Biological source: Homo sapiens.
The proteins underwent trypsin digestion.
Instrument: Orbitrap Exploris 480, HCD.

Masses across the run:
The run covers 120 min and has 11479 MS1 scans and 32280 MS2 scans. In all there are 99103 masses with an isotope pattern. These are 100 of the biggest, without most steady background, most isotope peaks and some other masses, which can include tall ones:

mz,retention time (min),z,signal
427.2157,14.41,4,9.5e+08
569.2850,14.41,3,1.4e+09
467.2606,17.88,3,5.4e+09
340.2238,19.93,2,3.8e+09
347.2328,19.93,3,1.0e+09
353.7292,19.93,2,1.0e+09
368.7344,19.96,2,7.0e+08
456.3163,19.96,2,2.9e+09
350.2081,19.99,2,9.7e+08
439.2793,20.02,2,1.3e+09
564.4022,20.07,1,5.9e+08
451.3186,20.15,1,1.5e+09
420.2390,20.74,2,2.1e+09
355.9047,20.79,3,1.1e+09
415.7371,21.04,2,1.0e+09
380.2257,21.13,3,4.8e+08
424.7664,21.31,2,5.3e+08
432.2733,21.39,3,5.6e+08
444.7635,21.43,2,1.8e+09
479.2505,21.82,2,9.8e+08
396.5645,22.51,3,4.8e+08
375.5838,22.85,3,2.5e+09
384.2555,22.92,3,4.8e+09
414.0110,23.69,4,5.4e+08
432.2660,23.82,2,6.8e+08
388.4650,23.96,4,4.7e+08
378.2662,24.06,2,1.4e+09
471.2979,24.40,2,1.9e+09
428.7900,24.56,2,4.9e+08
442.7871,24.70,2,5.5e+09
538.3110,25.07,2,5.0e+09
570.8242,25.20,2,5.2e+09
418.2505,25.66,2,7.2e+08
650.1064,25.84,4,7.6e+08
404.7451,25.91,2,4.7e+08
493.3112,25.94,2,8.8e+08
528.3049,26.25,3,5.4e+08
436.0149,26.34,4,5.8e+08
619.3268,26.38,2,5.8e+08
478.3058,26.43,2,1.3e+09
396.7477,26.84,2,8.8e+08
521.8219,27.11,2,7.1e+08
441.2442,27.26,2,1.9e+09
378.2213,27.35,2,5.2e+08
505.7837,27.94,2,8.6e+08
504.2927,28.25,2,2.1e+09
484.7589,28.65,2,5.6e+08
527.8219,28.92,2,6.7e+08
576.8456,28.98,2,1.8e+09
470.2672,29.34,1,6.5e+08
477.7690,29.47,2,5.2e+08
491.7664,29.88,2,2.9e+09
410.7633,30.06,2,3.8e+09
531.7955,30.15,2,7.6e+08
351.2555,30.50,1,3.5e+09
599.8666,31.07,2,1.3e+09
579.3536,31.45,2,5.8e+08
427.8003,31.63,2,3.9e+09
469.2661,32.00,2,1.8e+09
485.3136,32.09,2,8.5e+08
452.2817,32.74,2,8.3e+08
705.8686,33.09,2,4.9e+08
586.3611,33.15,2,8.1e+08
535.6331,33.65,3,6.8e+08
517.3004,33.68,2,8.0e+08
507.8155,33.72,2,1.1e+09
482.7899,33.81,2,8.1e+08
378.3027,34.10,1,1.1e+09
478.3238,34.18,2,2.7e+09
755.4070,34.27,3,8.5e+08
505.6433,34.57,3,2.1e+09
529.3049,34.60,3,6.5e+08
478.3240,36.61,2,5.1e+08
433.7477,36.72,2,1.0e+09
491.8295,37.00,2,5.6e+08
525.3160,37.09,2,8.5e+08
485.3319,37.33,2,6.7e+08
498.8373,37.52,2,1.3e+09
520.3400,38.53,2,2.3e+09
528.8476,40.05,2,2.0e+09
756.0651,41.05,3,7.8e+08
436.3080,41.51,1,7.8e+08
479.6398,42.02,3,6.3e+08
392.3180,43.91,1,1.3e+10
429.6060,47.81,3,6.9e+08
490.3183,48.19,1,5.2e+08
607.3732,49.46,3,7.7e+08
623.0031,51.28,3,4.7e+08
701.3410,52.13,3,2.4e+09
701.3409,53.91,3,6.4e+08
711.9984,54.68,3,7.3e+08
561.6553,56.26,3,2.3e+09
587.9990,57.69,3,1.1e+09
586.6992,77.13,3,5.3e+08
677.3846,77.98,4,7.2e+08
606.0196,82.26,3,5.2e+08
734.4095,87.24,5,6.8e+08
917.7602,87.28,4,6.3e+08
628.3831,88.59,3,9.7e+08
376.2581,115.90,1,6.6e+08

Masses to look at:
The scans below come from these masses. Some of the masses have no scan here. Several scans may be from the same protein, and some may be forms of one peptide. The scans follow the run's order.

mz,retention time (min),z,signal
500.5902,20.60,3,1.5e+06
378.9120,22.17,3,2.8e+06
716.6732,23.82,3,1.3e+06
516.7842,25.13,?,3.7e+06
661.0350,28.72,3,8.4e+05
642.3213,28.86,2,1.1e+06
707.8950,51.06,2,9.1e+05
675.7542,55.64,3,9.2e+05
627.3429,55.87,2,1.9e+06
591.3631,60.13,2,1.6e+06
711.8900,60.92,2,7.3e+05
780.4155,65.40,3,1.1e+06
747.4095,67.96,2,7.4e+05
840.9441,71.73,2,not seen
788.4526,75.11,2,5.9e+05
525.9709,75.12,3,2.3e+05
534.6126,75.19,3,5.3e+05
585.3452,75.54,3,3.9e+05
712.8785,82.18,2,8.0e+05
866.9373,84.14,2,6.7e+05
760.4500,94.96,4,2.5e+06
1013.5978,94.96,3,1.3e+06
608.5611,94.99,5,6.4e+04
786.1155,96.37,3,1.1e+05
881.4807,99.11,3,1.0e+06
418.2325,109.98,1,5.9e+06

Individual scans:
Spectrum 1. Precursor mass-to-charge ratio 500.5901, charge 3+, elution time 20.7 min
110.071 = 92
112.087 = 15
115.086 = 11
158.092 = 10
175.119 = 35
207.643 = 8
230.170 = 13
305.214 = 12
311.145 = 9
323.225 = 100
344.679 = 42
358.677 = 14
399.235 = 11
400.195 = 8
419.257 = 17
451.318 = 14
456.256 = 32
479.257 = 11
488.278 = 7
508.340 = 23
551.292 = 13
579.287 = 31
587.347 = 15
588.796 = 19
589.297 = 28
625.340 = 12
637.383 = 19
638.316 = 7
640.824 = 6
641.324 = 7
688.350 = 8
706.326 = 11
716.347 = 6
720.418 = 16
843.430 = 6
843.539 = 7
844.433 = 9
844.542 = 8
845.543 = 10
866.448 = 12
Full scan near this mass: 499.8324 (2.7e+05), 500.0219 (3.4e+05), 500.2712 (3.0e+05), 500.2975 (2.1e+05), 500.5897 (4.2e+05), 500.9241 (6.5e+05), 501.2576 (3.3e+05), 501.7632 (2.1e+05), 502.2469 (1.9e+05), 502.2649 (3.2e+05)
Fragment matches:
y(1) +K(+304.21)	451.318
y(2) +G	508.340
y(3) +E	637.383
b(1) +(+304.21)-N	419.257
b(2) +C(+57.02)	579.287
b(3) +H	716.347
b(3)++	358.677
y(4)-CH4SO	720.418
a(2)	551.292
a(3)	688.350
p-CH4SO+++	479.257
imm(H)	110.071
cleaved tag	305.214
Peptide call: (+304.21)-NC(+57.02)HM(+15.99)EGK(+304.21)
Posterior probability: 0.99
Protein: Integrin alpha-1 (ITGA1, P56199)

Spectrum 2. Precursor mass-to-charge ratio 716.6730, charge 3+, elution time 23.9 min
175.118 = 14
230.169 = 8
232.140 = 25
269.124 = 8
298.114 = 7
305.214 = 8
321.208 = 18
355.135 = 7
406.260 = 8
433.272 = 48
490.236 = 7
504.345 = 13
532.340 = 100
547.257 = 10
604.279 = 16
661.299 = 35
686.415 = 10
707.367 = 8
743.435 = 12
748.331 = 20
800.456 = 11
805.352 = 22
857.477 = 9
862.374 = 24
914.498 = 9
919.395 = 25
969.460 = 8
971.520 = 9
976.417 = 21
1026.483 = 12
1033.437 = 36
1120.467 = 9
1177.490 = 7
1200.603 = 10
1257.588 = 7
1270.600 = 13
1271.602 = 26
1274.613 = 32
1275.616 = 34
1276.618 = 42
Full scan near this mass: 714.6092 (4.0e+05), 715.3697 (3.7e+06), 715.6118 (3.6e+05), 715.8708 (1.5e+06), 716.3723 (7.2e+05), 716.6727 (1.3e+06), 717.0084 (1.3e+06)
Fragment matches:
y(1) +R	175.118
y(2) +G	232.140
y(6)	490.236
y(7) +G	547.257
y(8) +G	604.279
y(9) +G	661.299
y(10) +S	748.331
y(11) +G	805.352
y(12) +G	862.374
y(13) +G	919.395
y(14) +G	976.417
y(15) +G	1033.437
y(16) +S	1120.467
y(17) +G	1177.490
b(1) +(+304.21)-Q	433.272
b(2) +V	532.340
b(4) +PG	686.415
b(5) +G	743.435
b(6) +G	800.456
b(7) +G	857.477
b(8) +G	914.498
b(9) +G	971.520
a(2)	504.345
internal PGGG	269.124
cleaved tag	305.214
Peptide call: (+304.21)-QVPGGGGGGGSGGGGGSGGGGSGGGR
Posterior probability: 0.99
Protein: Signal recognition particle subunit SRP68 (SRP68, Q9UHB9)

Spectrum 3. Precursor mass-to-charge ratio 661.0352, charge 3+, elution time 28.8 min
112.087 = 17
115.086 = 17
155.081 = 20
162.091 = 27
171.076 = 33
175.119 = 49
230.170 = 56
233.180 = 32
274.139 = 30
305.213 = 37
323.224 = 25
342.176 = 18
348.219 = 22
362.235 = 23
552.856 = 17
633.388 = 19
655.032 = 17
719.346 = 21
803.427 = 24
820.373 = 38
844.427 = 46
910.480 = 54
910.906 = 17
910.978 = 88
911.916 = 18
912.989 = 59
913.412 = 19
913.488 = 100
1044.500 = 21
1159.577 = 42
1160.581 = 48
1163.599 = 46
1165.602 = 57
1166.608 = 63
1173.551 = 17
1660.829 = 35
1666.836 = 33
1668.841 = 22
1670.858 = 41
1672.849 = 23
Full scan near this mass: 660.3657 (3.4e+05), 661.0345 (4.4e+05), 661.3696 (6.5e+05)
Fragment matches:
y(1) +R	175.119
y(10)	844.427
y(12) +AE	1044.500
y(13) +E	1173.551
y(14)++ +K(+304.21)	803.427
y(3)-NH3	342.176
p-H2O+++	655.032
imm(R-NH3)	112.087
cleaved tag	305.213
Peptide call: (+304.21)-AK(+304.21)EAEGGAATAGPSR
Posterior probability: 0.90
Protein: Vacuolar protein sorting-associated protein 18 homolog (VPS18, Q9P253)

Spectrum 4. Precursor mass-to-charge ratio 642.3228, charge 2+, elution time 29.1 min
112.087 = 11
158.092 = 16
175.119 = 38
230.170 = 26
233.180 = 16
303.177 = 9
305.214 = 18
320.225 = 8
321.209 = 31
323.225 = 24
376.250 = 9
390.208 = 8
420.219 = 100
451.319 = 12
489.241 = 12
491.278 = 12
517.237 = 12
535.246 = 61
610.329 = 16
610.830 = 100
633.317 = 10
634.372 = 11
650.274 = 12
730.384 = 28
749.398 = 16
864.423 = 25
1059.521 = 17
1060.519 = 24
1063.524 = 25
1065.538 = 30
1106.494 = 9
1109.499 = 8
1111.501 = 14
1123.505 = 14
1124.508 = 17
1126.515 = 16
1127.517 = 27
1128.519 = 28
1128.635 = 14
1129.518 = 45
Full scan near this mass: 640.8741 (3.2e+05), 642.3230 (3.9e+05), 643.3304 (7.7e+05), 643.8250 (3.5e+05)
Fragment matches:
y(1) +R	175.119
y(4) +GST	420.219
y(5) +N(+0.98)	535.246
y(6) +D	650.274
b(3) +(+304.21)-SLE	634.372
b(4) +D	749.398
b(5) +N(+0.98)	864.423
y(1)-NH3	158.092
y(5)-H2O	517.237
p-H2O++	633.317
imm(R-NH3)	112.087
cleaved tag	305.214
Peptide call: (+304.21)-SLEDN(+0.98)GSTR
Posterior probability: 0.99
Protein: Tensin-1 (TNS1, Q9HBL0)

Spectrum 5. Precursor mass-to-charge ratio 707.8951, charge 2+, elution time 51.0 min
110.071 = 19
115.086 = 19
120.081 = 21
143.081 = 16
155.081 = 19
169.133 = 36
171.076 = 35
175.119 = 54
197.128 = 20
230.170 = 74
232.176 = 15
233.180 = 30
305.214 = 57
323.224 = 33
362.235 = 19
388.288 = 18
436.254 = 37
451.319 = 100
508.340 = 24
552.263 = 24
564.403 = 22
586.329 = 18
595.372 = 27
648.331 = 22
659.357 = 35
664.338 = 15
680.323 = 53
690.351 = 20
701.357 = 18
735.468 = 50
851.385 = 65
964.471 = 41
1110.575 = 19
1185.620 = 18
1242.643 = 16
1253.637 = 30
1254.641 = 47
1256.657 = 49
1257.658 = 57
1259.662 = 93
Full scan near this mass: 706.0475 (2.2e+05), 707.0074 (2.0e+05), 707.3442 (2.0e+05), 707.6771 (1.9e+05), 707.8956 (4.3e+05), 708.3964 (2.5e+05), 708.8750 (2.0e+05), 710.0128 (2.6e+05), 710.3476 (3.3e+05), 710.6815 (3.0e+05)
Fragment matches:
y(1) +K(+304.21)	451.319
y(2) +I	564.403
y(4) +GN	735.468
b(1) +(+304.21)-M	436.254
b(3) +ED	680.323
b(5) +GN	851.385
b(6) +I	964.471
cleaved tag	305.214
Peptide call: (+304.21)-MEDGNIK(+304.21)
Posterior probability: 0.95
Protein: Integrin alpha-1 (ITGA1, P56199)

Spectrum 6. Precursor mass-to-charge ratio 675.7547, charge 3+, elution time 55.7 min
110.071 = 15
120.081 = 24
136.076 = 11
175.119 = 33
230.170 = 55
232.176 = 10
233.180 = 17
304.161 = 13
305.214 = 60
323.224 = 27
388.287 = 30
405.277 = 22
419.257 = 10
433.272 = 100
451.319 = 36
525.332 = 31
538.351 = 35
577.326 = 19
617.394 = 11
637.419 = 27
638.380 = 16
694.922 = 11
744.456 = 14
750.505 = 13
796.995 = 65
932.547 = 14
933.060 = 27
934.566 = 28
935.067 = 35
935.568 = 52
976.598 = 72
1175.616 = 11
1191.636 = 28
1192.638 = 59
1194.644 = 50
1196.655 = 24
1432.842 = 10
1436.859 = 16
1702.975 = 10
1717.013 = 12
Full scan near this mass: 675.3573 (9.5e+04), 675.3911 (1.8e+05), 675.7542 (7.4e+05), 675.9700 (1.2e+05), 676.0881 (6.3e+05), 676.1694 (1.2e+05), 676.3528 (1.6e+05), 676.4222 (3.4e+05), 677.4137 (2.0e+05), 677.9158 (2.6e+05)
Fragment matches:
y(1) +K(+304.21)	451.319
y(2) +S	538.351
y(3) +V	637.419
y(4) +I	750.505
y(6) +PE	976.598
y(9)++ +PSK(+304.21)	796.995
b(1) +(+304.21)-Q	433.272
b(4)++ +PSK(+304.21)	525.332
b(6)++ +PE	638.380
b(7)++ +I	694.922
b(8)++ +V	744.456
a(1)	405.277
internal PSK(+304.21)	617.394
cleaved tag	305.214
Peptide call: (+304.21)-QPSK(+304.21)PEIVSK(+304.21)
Posterior probability: 0.99
Protein: CD166 antigen (ALCAM, Q13740)

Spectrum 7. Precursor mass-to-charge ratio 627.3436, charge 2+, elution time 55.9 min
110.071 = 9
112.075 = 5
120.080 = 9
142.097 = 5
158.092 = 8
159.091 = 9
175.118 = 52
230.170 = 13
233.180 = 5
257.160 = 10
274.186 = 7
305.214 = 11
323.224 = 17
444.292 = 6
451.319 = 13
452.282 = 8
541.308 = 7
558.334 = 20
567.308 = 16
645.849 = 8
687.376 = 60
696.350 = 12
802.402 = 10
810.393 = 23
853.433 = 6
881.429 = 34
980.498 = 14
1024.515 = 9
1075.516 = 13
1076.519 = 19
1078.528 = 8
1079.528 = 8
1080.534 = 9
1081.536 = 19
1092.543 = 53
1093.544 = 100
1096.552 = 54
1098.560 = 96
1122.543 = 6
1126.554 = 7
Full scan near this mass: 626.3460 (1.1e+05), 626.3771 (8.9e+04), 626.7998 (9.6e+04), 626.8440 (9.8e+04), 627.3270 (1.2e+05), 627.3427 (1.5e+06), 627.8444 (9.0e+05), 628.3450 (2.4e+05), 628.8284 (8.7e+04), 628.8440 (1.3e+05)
Fragment matches:
y(1) +R	175.118
y(2) +V	274.186
y(4) +AV	444.292
y(5) +N	558.334
y(6) +E	687.376
y(7) +D	802.402
b(1) +(+304.21)-F	452.282
b(2) +D	567.308
b(3) +E	696.350
b(4) +N	810.393
b(5) +A	881.429
b(6) +V	980.498
y(1)-NH3	158.092
y(2)-NH3	257.160
y(5)-NH3	541.308
a(5)	853.433
imm(F)	120.080
cleaved tag	305.214
Peptide call: (+304.21)-FDENAVVR
Posterior probability: 0.99
Protein: Galectin-9B (LGALS9B, Q3B8N2) (or a close relative)

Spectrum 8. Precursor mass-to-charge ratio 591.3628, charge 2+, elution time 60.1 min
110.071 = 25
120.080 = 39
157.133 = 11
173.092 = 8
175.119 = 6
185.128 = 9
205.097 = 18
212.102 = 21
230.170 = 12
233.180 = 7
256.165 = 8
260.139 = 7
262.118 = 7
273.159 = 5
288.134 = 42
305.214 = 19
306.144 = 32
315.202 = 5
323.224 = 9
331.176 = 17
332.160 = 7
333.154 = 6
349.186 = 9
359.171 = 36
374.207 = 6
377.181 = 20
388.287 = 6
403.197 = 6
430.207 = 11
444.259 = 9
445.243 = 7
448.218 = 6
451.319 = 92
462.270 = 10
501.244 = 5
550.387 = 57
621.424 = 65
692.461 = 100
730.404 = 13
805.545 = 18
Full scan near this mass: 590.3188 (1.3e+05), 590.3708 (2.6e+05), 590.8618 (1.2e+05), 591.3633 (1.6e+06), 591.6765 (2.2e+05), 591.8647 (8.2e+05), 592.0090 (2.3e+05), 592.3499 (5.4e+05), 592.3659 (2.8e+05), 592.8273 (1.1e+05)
Fragment matches:
y(1) +K(+304.21)	451.319
y(2) +V	550.387
y(3) +A	621.424
y(4) +A	692.461
y(5) +I	805.545
b(2) +FG	205.097
b(3) +T	306.144
b(4) +A	377.181
b(3)-H2O	288.134
b(4)-H2O	359.171
a(4)	349.186
internal AI-CO	157.133
internal TA	173.092
internal AI	185.128
internal AIA	256.165
imm(F)	120.080
cleaved tag	305.214
Peptide call: FGTAIAAVK(+304.21)
Posterior probability: 0.99
Protein: Integrin alpha-1 (ITGA1, P56199)

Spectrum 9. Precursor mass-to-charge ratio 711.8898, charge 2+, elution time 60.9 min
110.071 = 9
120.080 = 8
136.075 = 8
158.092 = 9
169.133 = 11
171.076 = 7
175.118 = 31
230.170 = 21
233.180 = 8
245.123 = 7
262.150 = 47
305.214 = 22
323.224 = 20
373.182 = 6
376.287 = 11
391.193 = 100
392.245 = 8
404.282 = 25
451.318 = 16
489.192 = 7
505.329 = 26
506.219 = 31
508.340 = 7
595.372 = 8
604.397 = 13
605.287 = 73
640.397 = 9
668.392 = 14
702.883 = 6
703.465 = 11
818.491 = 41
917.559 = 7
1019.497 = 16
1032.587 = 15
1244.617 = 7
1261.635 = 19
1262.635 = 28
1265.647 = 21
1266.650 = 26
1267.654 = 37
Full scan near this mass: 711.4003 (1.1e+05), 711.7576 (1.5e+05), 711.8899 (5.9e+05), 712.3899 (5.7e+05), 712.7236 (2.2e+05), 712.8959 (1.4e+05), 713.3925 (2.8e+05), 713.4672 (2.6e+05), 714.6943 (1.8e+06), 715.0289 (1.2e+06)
Fragment matches:
y(1) +R	175.118
y(2) +S	262.150
y(3) +E	391.193
y(4) +N(+0.98)	506.219
y(5) +V	605.287
y(9)	1019.497
b(1) +(+304.21)-V	404.282
b(2) +T	505.329
b(3) +V	604.397
b(4) +V	703.465
b(5) +D	818.491
b(6) +V	917.559
b(7) +N(+0.98)	1032.587
y(1)-NH3	158.092
y(2)-NH3	245.123
y(3)-H2O	373.182
y(4)-NH3	489.192
a(1)	376.287
p-H2O++	702.883
cleaved tag	305.214
Peptide call: (+304.21)-VTVVDVN(+0.98)ESR
Posterior probability: 0.99
Protein: UDP-glucose 6-dehydrogenase (UGDH, O60701)

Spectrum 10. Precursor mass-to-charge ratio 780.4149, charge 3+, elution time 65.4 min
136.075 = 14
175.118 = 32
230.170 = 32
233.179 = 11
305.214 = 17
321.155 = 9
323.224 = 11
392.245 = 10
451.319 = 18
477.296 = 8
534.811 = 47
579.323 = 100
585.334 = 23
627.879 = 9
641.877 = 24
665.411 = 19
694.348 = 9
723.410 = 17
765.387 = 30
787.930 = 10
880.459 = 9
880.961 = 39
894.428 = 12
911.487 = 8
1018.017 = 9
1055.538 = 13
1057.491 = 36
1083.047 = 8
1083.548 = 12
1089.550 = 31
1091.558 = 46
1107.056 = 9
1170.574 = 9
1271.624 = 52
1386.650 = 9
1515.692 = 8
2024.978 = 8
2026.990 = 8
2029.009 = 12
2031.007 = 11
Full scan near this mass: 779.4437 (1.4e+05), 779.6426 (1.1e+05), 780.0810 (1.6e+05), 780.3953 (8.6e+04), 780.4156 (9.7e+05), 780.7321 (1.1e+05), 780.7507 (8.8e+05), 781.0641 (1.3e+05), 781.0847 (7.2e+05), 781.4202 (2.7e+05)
Fragment matches:
y(1) +R	175.118
y(4) +LQY	579.323
y(5) +D	694.348
y(6) +A	765.387
y(7) +E	894.428
y(8) +Y	1057.491
y(9) +I	1170.574
y(10) +T	1271.624
y(11) +D	1386.650
y(12) +E	1515.692
b(1) +(+304.21)-S	392.245
b(3)++ +K(+304.21)E	477.296
b(4)++ +D	534.811
b(5)++ +T	585.334
b(6)++ +I	641.877
b(7)++ +Y	723.410
b(8)++ +E	787.930
b(10)++ +AD	880.961
y(2)-NH3	321.155
imm(Y)	136.075
cleaved tag	305.214
Peptide call: (+304.21)-SK(+304.21)EDTIYEADLQYR
Posterior probability: 0.99
Protein: Integrin alpha-1 (ITGA1, P56199)

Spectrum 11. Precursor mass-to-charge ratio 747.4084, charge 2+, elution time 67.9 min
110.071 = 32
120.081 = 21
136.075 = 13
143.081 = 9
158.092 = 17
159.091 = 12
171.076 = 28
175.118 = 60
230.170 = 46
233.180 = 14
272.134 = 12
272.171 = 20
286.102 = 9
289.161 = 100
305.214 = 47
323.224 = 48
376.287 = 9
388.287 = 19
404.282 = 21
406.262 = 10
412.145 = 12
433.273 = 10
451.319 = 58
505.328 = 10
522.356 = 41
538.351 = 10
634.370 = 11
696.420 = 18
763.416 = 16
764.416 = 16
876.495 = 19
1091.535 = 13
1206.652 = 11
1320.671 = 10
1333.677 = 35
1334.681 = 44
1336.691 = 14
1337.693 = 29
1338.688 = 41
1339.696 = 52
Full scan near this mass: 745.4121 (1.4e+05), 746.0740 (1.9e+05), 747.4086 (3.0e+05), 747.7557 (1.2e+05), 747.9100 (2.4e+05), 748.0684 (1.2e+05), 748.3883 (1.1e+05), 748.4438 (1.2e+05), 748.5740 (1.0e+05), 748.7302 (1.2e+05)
Fragment matches:
y(1) +R	175.118
y(2) +N	289.161
b(1) +(+304.21)-V	404.282
b(2) +T	505.328
b(3) +E	634.370
b(4) +E	763.416
b(5) +L	876.495
y(1)-NH3	158.092
y(2)-NH3	272.134
a(1)	376.287
cleaved tag	305.214
Peptide call: (+304.21)-VTEELLTDNR
Posterior probability: 0.95
Protein: Signal recognition particle subunit SRP68 (SRP68, Q9UHB9)

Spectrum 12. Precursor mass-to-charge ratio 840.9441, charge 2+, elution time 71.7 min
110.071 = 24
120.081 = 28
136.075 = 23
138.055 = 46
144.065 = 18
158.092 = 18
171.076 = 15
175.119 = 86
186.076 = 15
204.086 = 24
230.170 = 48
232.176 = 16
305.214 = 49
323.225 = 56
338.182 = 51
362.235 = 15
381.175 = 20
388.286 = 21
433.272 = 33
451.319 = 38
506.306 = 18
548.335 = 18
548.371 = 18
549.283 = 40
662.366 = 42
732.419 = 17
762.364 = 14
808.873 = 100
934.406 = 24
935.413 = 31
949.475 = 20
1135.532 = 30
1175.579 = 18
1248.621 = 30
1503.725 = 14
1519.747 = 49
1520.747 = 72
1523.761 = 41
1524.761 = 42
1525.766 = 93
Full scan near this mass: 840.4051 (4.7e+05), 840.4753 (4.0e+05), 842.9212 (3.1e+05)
Fragment matches:
y(1) +R	175.119
y(4) +FAL	506.306
y(8)	949.475
y(10) +GE	1135.532
y(11) +L	1248.621
b(1) +(+304.21)-Q	433.272
b(4) +LGE	732.419
b(8)	1175.579
y(1)-NH3	158.092
imm(F)	120.081
cleaved tag	305.214
Peptide call: (+304.21)-QLGEANEEFALR
Posterior probability: 0.90
Protein: Lipid droplet-regulating VLDL assembly factor AUP1 (AUP1, Q9Y679)

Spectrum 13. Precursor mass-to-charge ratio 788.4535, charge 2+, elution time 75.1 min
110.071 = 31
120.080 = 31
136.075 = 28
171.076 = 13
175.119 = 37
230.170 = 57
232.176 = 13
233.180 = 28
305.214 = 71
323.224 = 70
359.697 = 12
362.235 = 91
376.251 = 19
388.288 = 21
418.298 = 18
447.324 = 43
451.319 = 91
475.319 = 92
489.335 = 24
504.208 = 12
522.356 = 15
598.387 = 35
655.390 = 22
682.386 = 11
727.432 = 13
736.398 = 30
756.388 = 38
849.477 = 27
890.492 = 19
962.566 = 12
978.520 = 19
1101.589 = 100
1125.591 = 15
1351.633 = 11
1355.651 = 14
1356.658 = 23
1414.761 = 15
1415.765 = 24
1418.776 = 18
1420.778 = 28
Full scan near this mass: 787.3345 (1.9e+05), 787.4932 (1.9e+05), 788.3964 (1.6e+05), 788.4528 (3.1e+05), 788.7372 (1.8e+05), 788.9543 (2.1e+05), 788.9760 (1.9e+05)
Fragment matches:
y(1) +K(+304.21)	451.319
y(2) +F	598.387
y(3) +E	727.432
y(4) +Y	890.492
y(6) +PN	1101.589
b(1) +(+304.21)-G	362.235
b(2) +I	475.319
b(5) +PNY	849.477
b(6) +E	978.520
b(7) +F	1125.591
a(2)	447.324
internal PNYE	504.208
imm(F)	120.080
imm(Y)	136.075
cleaved tag	305.214
Peptide call: (+304.21)-GIPNYEFK(+304.21)
Posterior probability: 0.99
Protein: Ubiquitin recognition factor in ER-associated degradation protein 1 (UFD1, Q92890)

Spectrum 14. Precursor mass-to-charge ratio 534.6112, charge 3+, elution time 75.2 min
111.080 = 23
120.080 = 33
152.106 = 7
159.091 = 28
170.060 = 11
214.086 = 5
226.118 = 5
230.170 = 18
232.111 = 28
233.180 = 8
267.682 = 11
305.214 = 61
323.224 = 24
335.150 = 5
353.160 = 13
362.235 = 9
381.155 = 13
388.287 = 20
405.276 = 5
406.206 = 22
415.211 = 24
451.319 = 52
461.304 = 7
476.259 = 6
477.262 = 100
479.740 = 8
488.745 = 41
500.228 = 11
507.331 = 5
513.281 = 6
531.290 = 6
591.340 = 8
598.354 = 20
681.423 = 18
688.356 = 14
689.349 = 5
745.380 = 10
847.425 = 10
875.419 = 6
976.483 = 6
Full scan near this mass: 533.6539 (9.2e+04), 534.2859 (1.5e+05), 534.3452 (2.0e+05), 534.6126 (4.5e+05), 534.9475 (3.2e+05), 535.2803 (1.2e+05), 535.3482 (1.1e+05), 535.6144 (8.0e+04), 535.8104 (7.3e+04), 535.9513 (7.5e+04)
Fragment matches:
y(1) +K(+304.21)	451.319
y(2) +M(+15.99)	598.354
b(4)	875.419
p-CH4SO+++	513.281
cleaved tag	305.214
Peptide call: (+304.21)-YM(+15.99)YPEM(+15.99)K(+304.21)
Posterior probability: 0.90
Protein: DENN domain-containing protein 11 (DENND11, A4D1U4)

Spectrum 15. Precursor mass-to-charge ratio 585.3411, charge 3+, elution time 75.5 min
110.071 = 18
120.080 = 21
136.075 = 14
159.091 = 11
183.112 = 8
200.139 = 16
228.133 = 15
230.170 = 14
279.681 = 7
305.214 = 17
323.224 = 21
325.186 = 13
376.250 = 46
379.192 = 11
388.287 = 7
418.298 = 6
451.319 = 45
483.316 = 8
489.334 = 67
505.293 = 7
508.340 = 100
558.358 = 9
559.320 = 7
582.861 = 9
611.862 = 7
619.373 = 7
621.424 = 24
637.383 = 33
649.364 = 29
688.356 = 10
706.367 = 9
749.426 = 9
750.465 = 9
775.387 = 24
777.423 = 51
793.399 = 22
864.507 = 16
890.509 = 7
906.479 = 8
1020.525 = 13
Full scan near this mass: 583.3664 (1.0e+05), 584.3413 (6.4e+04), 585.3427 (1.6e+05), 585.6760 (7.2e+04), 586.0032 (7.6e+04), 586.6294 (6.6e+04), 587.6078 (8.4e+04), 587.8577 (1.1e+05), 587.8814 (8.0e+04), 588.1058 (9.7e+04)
Fragment matches:
y(1) +K(+304.21)	451.319
y(2) +G	508.340
y(3) +E	637.383
y(4) +L	750.465
y(5) +N	864.507
b(1) +(+304.21)-A	376.250
b(2) +I	489.334
b(3) +C(+57.02)	649.364
b(4) +Q	777.423
b(5) +I	890.509
y(3)-H2O	619.373
a(4)	749.426
internal IN-CO	200.139
internal IN	228.133
cleaved tag	305.214
Peptide call: (+304.21)-AIC(+57.02)QINLEGK(+304.21)
Posterior probability: 0.99
Protein: PDZ and LIM domain protein 7 (PDLIM7, Q9NR12)

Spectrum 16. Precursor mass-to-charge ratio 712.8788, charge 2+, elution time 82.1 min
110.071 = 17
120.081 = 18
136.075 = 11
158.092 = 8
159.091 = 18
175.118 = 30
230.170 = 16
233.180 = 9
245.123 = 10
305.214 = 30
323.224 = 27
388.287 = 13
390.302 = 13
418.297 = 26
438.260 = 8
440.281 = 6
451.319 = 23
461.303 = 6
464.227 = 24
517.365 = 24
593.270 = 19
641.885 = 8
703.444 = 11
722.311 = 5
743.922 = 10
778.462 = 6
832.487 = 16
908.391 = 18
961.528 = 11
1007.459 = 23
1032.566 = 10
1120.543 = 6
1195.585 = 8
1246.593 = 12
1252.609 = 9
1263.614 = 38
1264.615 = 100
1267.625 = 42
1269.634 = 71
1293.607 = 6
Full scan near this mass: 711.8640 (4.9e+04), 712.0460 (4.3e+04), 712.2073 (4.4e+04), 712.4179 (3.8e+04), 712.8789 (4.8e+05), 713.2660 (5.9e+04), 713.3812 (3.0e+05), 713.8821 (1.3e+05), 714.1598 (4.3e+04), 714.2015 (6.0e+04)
Fragment matches:
y(1) +R	175.118
y(4) +AMS	464.227
y(5) +E	593.270
y(6) +E	722.311
y(7) +W	908.391
y(8) +V	1007.459
b(1) +(+304.21)-L	418.297
b(2) +V	517.365
b(3) +W	703.444
b(4) +E	832.487
b(5) +E	961.528
b(6) +A	1032.566
y(1)-NH3	158.092
y(2)-NH3	245.123
a(1)	390.302
imm(W)	159.091
cleaved tag	305.214
Peptide call: (+304.21)-LVWEEAMSR
Posterior probability: 0.99
Protein: Extracellular matrix protein 1 (ECM1, Q16610)

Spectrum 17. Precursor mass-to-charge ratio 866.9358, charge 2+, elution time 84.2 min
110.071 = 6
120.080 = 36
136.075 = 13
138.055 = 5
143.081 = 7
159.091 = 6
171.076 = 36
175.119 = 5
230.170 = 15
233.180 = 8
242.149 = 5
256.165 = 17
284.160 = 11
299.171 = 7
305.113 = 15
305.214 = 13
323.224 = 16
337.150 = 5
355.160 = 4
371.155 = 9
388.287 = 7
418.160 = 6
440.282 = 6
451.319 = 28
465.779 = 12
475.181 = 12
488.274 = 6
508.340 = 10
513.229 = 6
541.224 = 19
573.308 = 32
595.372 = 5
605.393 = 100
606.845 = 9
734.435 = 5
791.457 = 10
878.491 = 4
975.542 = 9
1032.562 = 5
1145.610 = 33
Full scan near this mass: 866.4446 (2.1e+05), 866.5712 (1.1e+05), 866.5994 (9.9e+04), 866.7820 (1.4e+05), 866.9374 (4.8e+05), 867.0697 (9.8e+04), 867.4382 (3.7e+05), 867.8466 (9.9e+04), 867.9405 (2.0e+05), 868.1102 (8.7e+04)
Fragment matches:
y(1) +K(+304.21)	451.319
y(3) +GP	605.393
y(6) +DGT	878.491
b(5)	541.224
a(5)	513.229
cleaved tag	305.214
Peptide call: QGPEESGLGDGTGPK(+304.21)
Posterior probability: 0.40
Protein: Unconventional myosin-XVIIIa (MYO18A, Q92614), if the peptide is right

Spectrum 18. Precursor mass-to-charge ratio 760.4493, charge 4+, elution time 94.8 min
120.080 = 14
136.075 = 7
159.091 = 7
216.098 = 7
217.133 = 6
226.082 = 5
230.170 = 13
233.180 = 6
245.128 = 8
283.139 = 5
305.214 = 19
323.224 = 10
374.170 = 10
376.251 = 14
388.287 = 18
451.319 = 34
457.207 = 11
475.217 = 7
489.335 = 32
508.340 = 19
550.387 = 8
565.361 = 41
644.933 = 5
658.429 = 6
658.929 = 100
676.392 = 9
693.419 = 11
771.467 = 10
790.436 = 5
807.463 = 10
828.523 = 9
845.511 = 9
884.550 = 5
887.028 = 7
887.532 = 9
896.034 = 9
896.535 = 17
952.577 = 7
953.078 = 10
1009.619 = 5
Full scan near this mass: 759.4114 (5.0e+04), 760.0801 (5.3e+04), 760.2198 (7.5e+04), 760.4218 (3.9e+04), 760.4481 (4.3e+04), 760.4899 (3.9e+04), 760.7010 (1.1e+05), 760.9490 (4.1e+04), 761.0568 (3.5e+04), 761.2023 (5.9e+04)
Fragment matches:
y(1) +K(+304.21)	451.319
y(2) +G	508.340
y(3) +G	565.361
y(4) +Q	693.419
y(5) +N	807.463
b(1) +(+304.21)-A	376.251
b(2) +L	489.335
b(5) +PGQ	771.467
b(6) +L	884.550
b(7)++ +K(+304.21)	658.929
b(10)++ +PFE	845.511
b(11)++ +T	896.034
b(12)++ +L	952.577
y(4)-NH3	676.392
y(5)-NH3	790.436
b(11)-H2O++	887.028
internal SQ	216.098
internal PF-CO	217.133
internal PF	245.128
internal PGQ	283.139
internal PFE	374.170
internal PFET	475.217
internal PGQLK(+304.21)	828.523
imm(F)	120.080
cleaved tag	305.214
b(11)-H2O++ M+1	887.532
b(11)++ M+1	896.535
b(12)++ M+1	953.078
Peptide call: (+304.21)-ALPGQLK(+304.21)PFETLLSQNQGGK(+304.21)
Posterior probability: 0.99
Protein: Glutathione S-transferase P (GSTP1, P09211)

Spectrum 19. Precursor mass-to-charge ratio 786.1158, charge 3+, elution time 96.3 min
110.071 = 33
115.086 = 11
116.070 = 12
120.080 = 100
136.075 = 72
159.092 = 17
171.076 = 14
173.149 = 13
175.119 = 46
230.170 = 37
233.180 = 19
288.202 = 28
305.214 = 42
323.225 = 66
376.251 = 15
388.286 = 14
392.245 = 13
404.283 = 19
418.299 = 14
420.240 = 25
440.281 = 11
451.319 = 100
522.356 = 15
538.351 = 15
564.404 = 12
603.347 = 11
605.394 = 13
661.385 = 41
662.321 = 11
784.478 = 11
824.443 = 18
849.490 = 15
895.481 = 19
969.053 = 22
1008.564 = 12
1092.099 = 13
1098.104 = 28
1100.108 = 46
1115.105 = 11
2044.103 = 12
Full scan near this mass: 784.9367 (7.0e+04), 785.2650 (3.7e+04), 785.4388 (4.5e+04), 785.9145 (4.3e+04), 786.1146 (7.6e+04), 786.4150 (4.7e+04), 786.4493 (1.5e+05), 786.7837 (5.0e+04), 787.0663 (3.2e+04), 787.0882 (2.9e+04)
Fragment matches:
y(1) +R	175.119
y(2) +L	288.202
y(13)++	969.053
b(1) +(+304.21)-D	420.240
b(3) +LQ	661.385
b(4) +Y	824.443
b(5) +A	895.481
b(6) +L	1008.564
b(9)++ +QEK(+304.21)	849.490
a(1)	392.245
imm(Y)	136.075
cleaved tag	305.214
Peptide call: (+304.21)-DLQYALQEK(+304.21)IEELR
Posterior probability: 0.95
Protein: Isoform Beta of cGMP-dependent protein kinase 1 (PRKG1, Q13976-2)

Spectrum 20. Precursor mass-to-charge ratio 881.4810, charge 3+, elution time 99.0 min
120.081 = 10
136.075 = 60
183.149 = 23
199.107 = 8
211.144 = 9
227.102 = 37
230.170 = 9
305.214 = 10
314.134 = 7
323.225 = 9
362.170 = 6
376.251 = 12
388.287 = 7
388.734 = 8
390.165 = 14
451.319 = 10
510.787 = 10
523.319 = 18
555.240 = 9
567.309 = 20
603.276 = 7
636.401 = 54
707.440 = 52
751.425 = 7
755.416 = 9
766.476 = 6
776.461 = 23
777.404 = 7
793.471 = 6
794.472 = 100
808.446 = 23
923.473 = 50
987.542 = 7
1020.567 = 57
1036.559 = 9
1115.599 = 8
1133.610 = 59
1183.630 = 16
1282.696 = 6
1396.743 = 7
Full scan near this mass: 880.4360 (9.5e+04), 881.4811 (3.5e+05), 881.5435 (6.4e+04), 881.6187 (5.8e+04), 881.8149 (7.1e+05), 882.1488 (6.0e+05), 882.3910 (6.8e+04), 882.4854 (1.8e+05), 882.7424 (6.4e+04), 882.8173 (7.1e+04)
Fragment matches:
y(4)	751.425
y(5) +G	808.446
y(6) +N(+0.98)	923.473
y(7) +I	1036.559
y(8) +P	1133.610
y(8)++	567.309
b(1) +(+304.21)-A	376.251
b(2) +F	523.319
b(3) +L	636.401
b(4) +A	707.440
b(5) +S	794.472
b(7) +PE	1020.567
b(8) +Y	1183.630
b(9) +V	1282.696
b(10) +N	1396.743
b(5)-H2O	776.461
a(5)	766.476
internal LP-CO	183.149
internal PE-CO	199.107
internal LP	211.144
internal PE	227.102
internal SPE	314.134
internal PEY	390.165
internal PIN(+0.98)GN(+0.98)G	555.240
internal PEYVN	603.276
imm(F)	120.081
imm(Y)	136.075
cleaved tag	305.214
Peptide call: (+304.21)-AFLASPEYVNLPIN(+0.98)GN(+0.98)GK(+304.21)Q
Posterior probability: 0.60
Competing matches: (+304.21)-AFLASPEYVNLPIN(+0.98)GNGK(+304.21)Q(+0.98) [0.35]
Positional isomers that this scan does not fully resolve.
Protein: Glutathione S-transferase P (GSTP1, P09211)

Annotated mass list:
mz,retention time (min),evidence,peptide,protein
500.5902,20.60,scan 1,(+304.21)-NC(+57.02)HM(+15.99)EGK(+304.21),ITGA1
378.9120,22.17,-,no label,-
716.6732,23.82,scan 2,(+304.21)-QVPGGGGGGGSGGGGGSGGGGSGGGR,SRP68
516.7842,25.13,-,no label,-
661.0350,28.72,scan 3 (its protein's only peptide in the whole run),(+304.21)-AK(+304.21)EAEGGAATAGPSR,VPS18 (rests on one peptide)
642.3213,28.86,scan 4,(+304.21)-SLEDN(+0.98)GSTR,TNS1
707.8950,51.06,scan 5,(+304.21)-MEDGNIK(+304.21),ITGA1
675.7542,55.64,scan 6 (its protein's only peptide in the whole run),(+304.21)-QPSK(+304.21)PEIVSK(+304.21),ALCAM (rests on one peptide)
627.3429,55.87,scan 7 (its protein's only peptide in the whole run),(+304.21)-FDENAVVR,LGALS9B (or a close relative) (rests on one peptide)
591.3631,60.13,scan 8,FGTAIAAVK(+304.21),ITGA1
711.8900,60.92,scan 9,(+304.21)-VTVVDVN(+0.98)ESR,UGDH
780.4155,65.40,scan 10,(+304.21)-SK(+304.21)EDTIYEADLQYR,ITGA1
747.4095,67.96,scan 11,(+304.21)-VTEELLTDNR,SRP68
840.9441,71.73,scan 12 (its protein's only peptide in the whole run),(+304.21)-QLGEANEEFALR,AUP1 (rests on one peptide)
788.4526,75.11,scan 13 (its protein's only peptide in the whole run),(+304.21)-GIPNYEFK(+304.21),UFD1 (rests on one peptide)
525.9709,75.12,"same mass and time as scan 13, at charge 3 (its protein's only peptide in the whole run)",(+304.21)-GIPNYEFK(+304.21),UFD1 (rests on one peptide)
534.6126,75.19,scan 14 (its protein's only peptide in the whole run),(+304.21)-YM(+15.99)YPEM(+15.99)K(+304.21),DENND11 (rests on one peptide)
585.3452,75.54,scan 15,(+304.21)-AIC(+57.02)QINLEGK(+304.21),PDLIM7
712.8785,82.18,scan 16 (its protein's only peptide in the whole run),(+304.21)-LVWEEAMSR,ECM1 (rests on one peptide)
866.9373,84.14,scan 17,QGPEESGLGDGTGPK(+304.21) (only a guess),"MYO18A, if the peptide is right"
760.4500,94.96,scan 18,(+304.21)-ALPGQLK(+304.21)PFETLLSQNQGGK(+304.21),GSTP1
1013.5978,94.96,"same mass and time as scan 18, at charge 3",(+304.21)-ALPGQLK(+304.21)PFETLLSQNQGGK(+304.21),GSTP1
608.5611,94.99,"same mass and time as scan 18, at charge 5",(+304.21)-ALPGQLK(+304.21)PFETLLSQNQGGK(+304.21),GSTP1
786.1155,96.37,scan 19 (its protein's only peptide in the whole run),(+304.21)-DLQYALQEK(+304.21)IEELR,PRKG1 (rests on one peptide)
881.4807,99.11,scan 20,(+304.21)-AFLASPEYVNLPIN(+0.98)GN(+0.98)GK(+304.21)Q (site uncertain),GSTP1
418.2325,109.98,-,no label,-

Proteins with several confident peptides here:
- Scans 1, 5, 8 and 10: 4 peptides of Integrin alpha-1 (ITGA1, P56199). These scans cover residues 470-476, 571-579, 687-693 and 710-723 of its 1179 residues.
- Scans 2 and 11: 2 peptides of Signal recognition particle subunit SRP68 (SRP68, Q9UHB9). These scans cover residues 6-31 and 113-122 of its 627 residues.
- Scans 18 and 20: 2 peptides of Glutathione S-transferase P (GSTP1, P09211). These scans cover residues 122-141 and 192-210 of its 210 residues.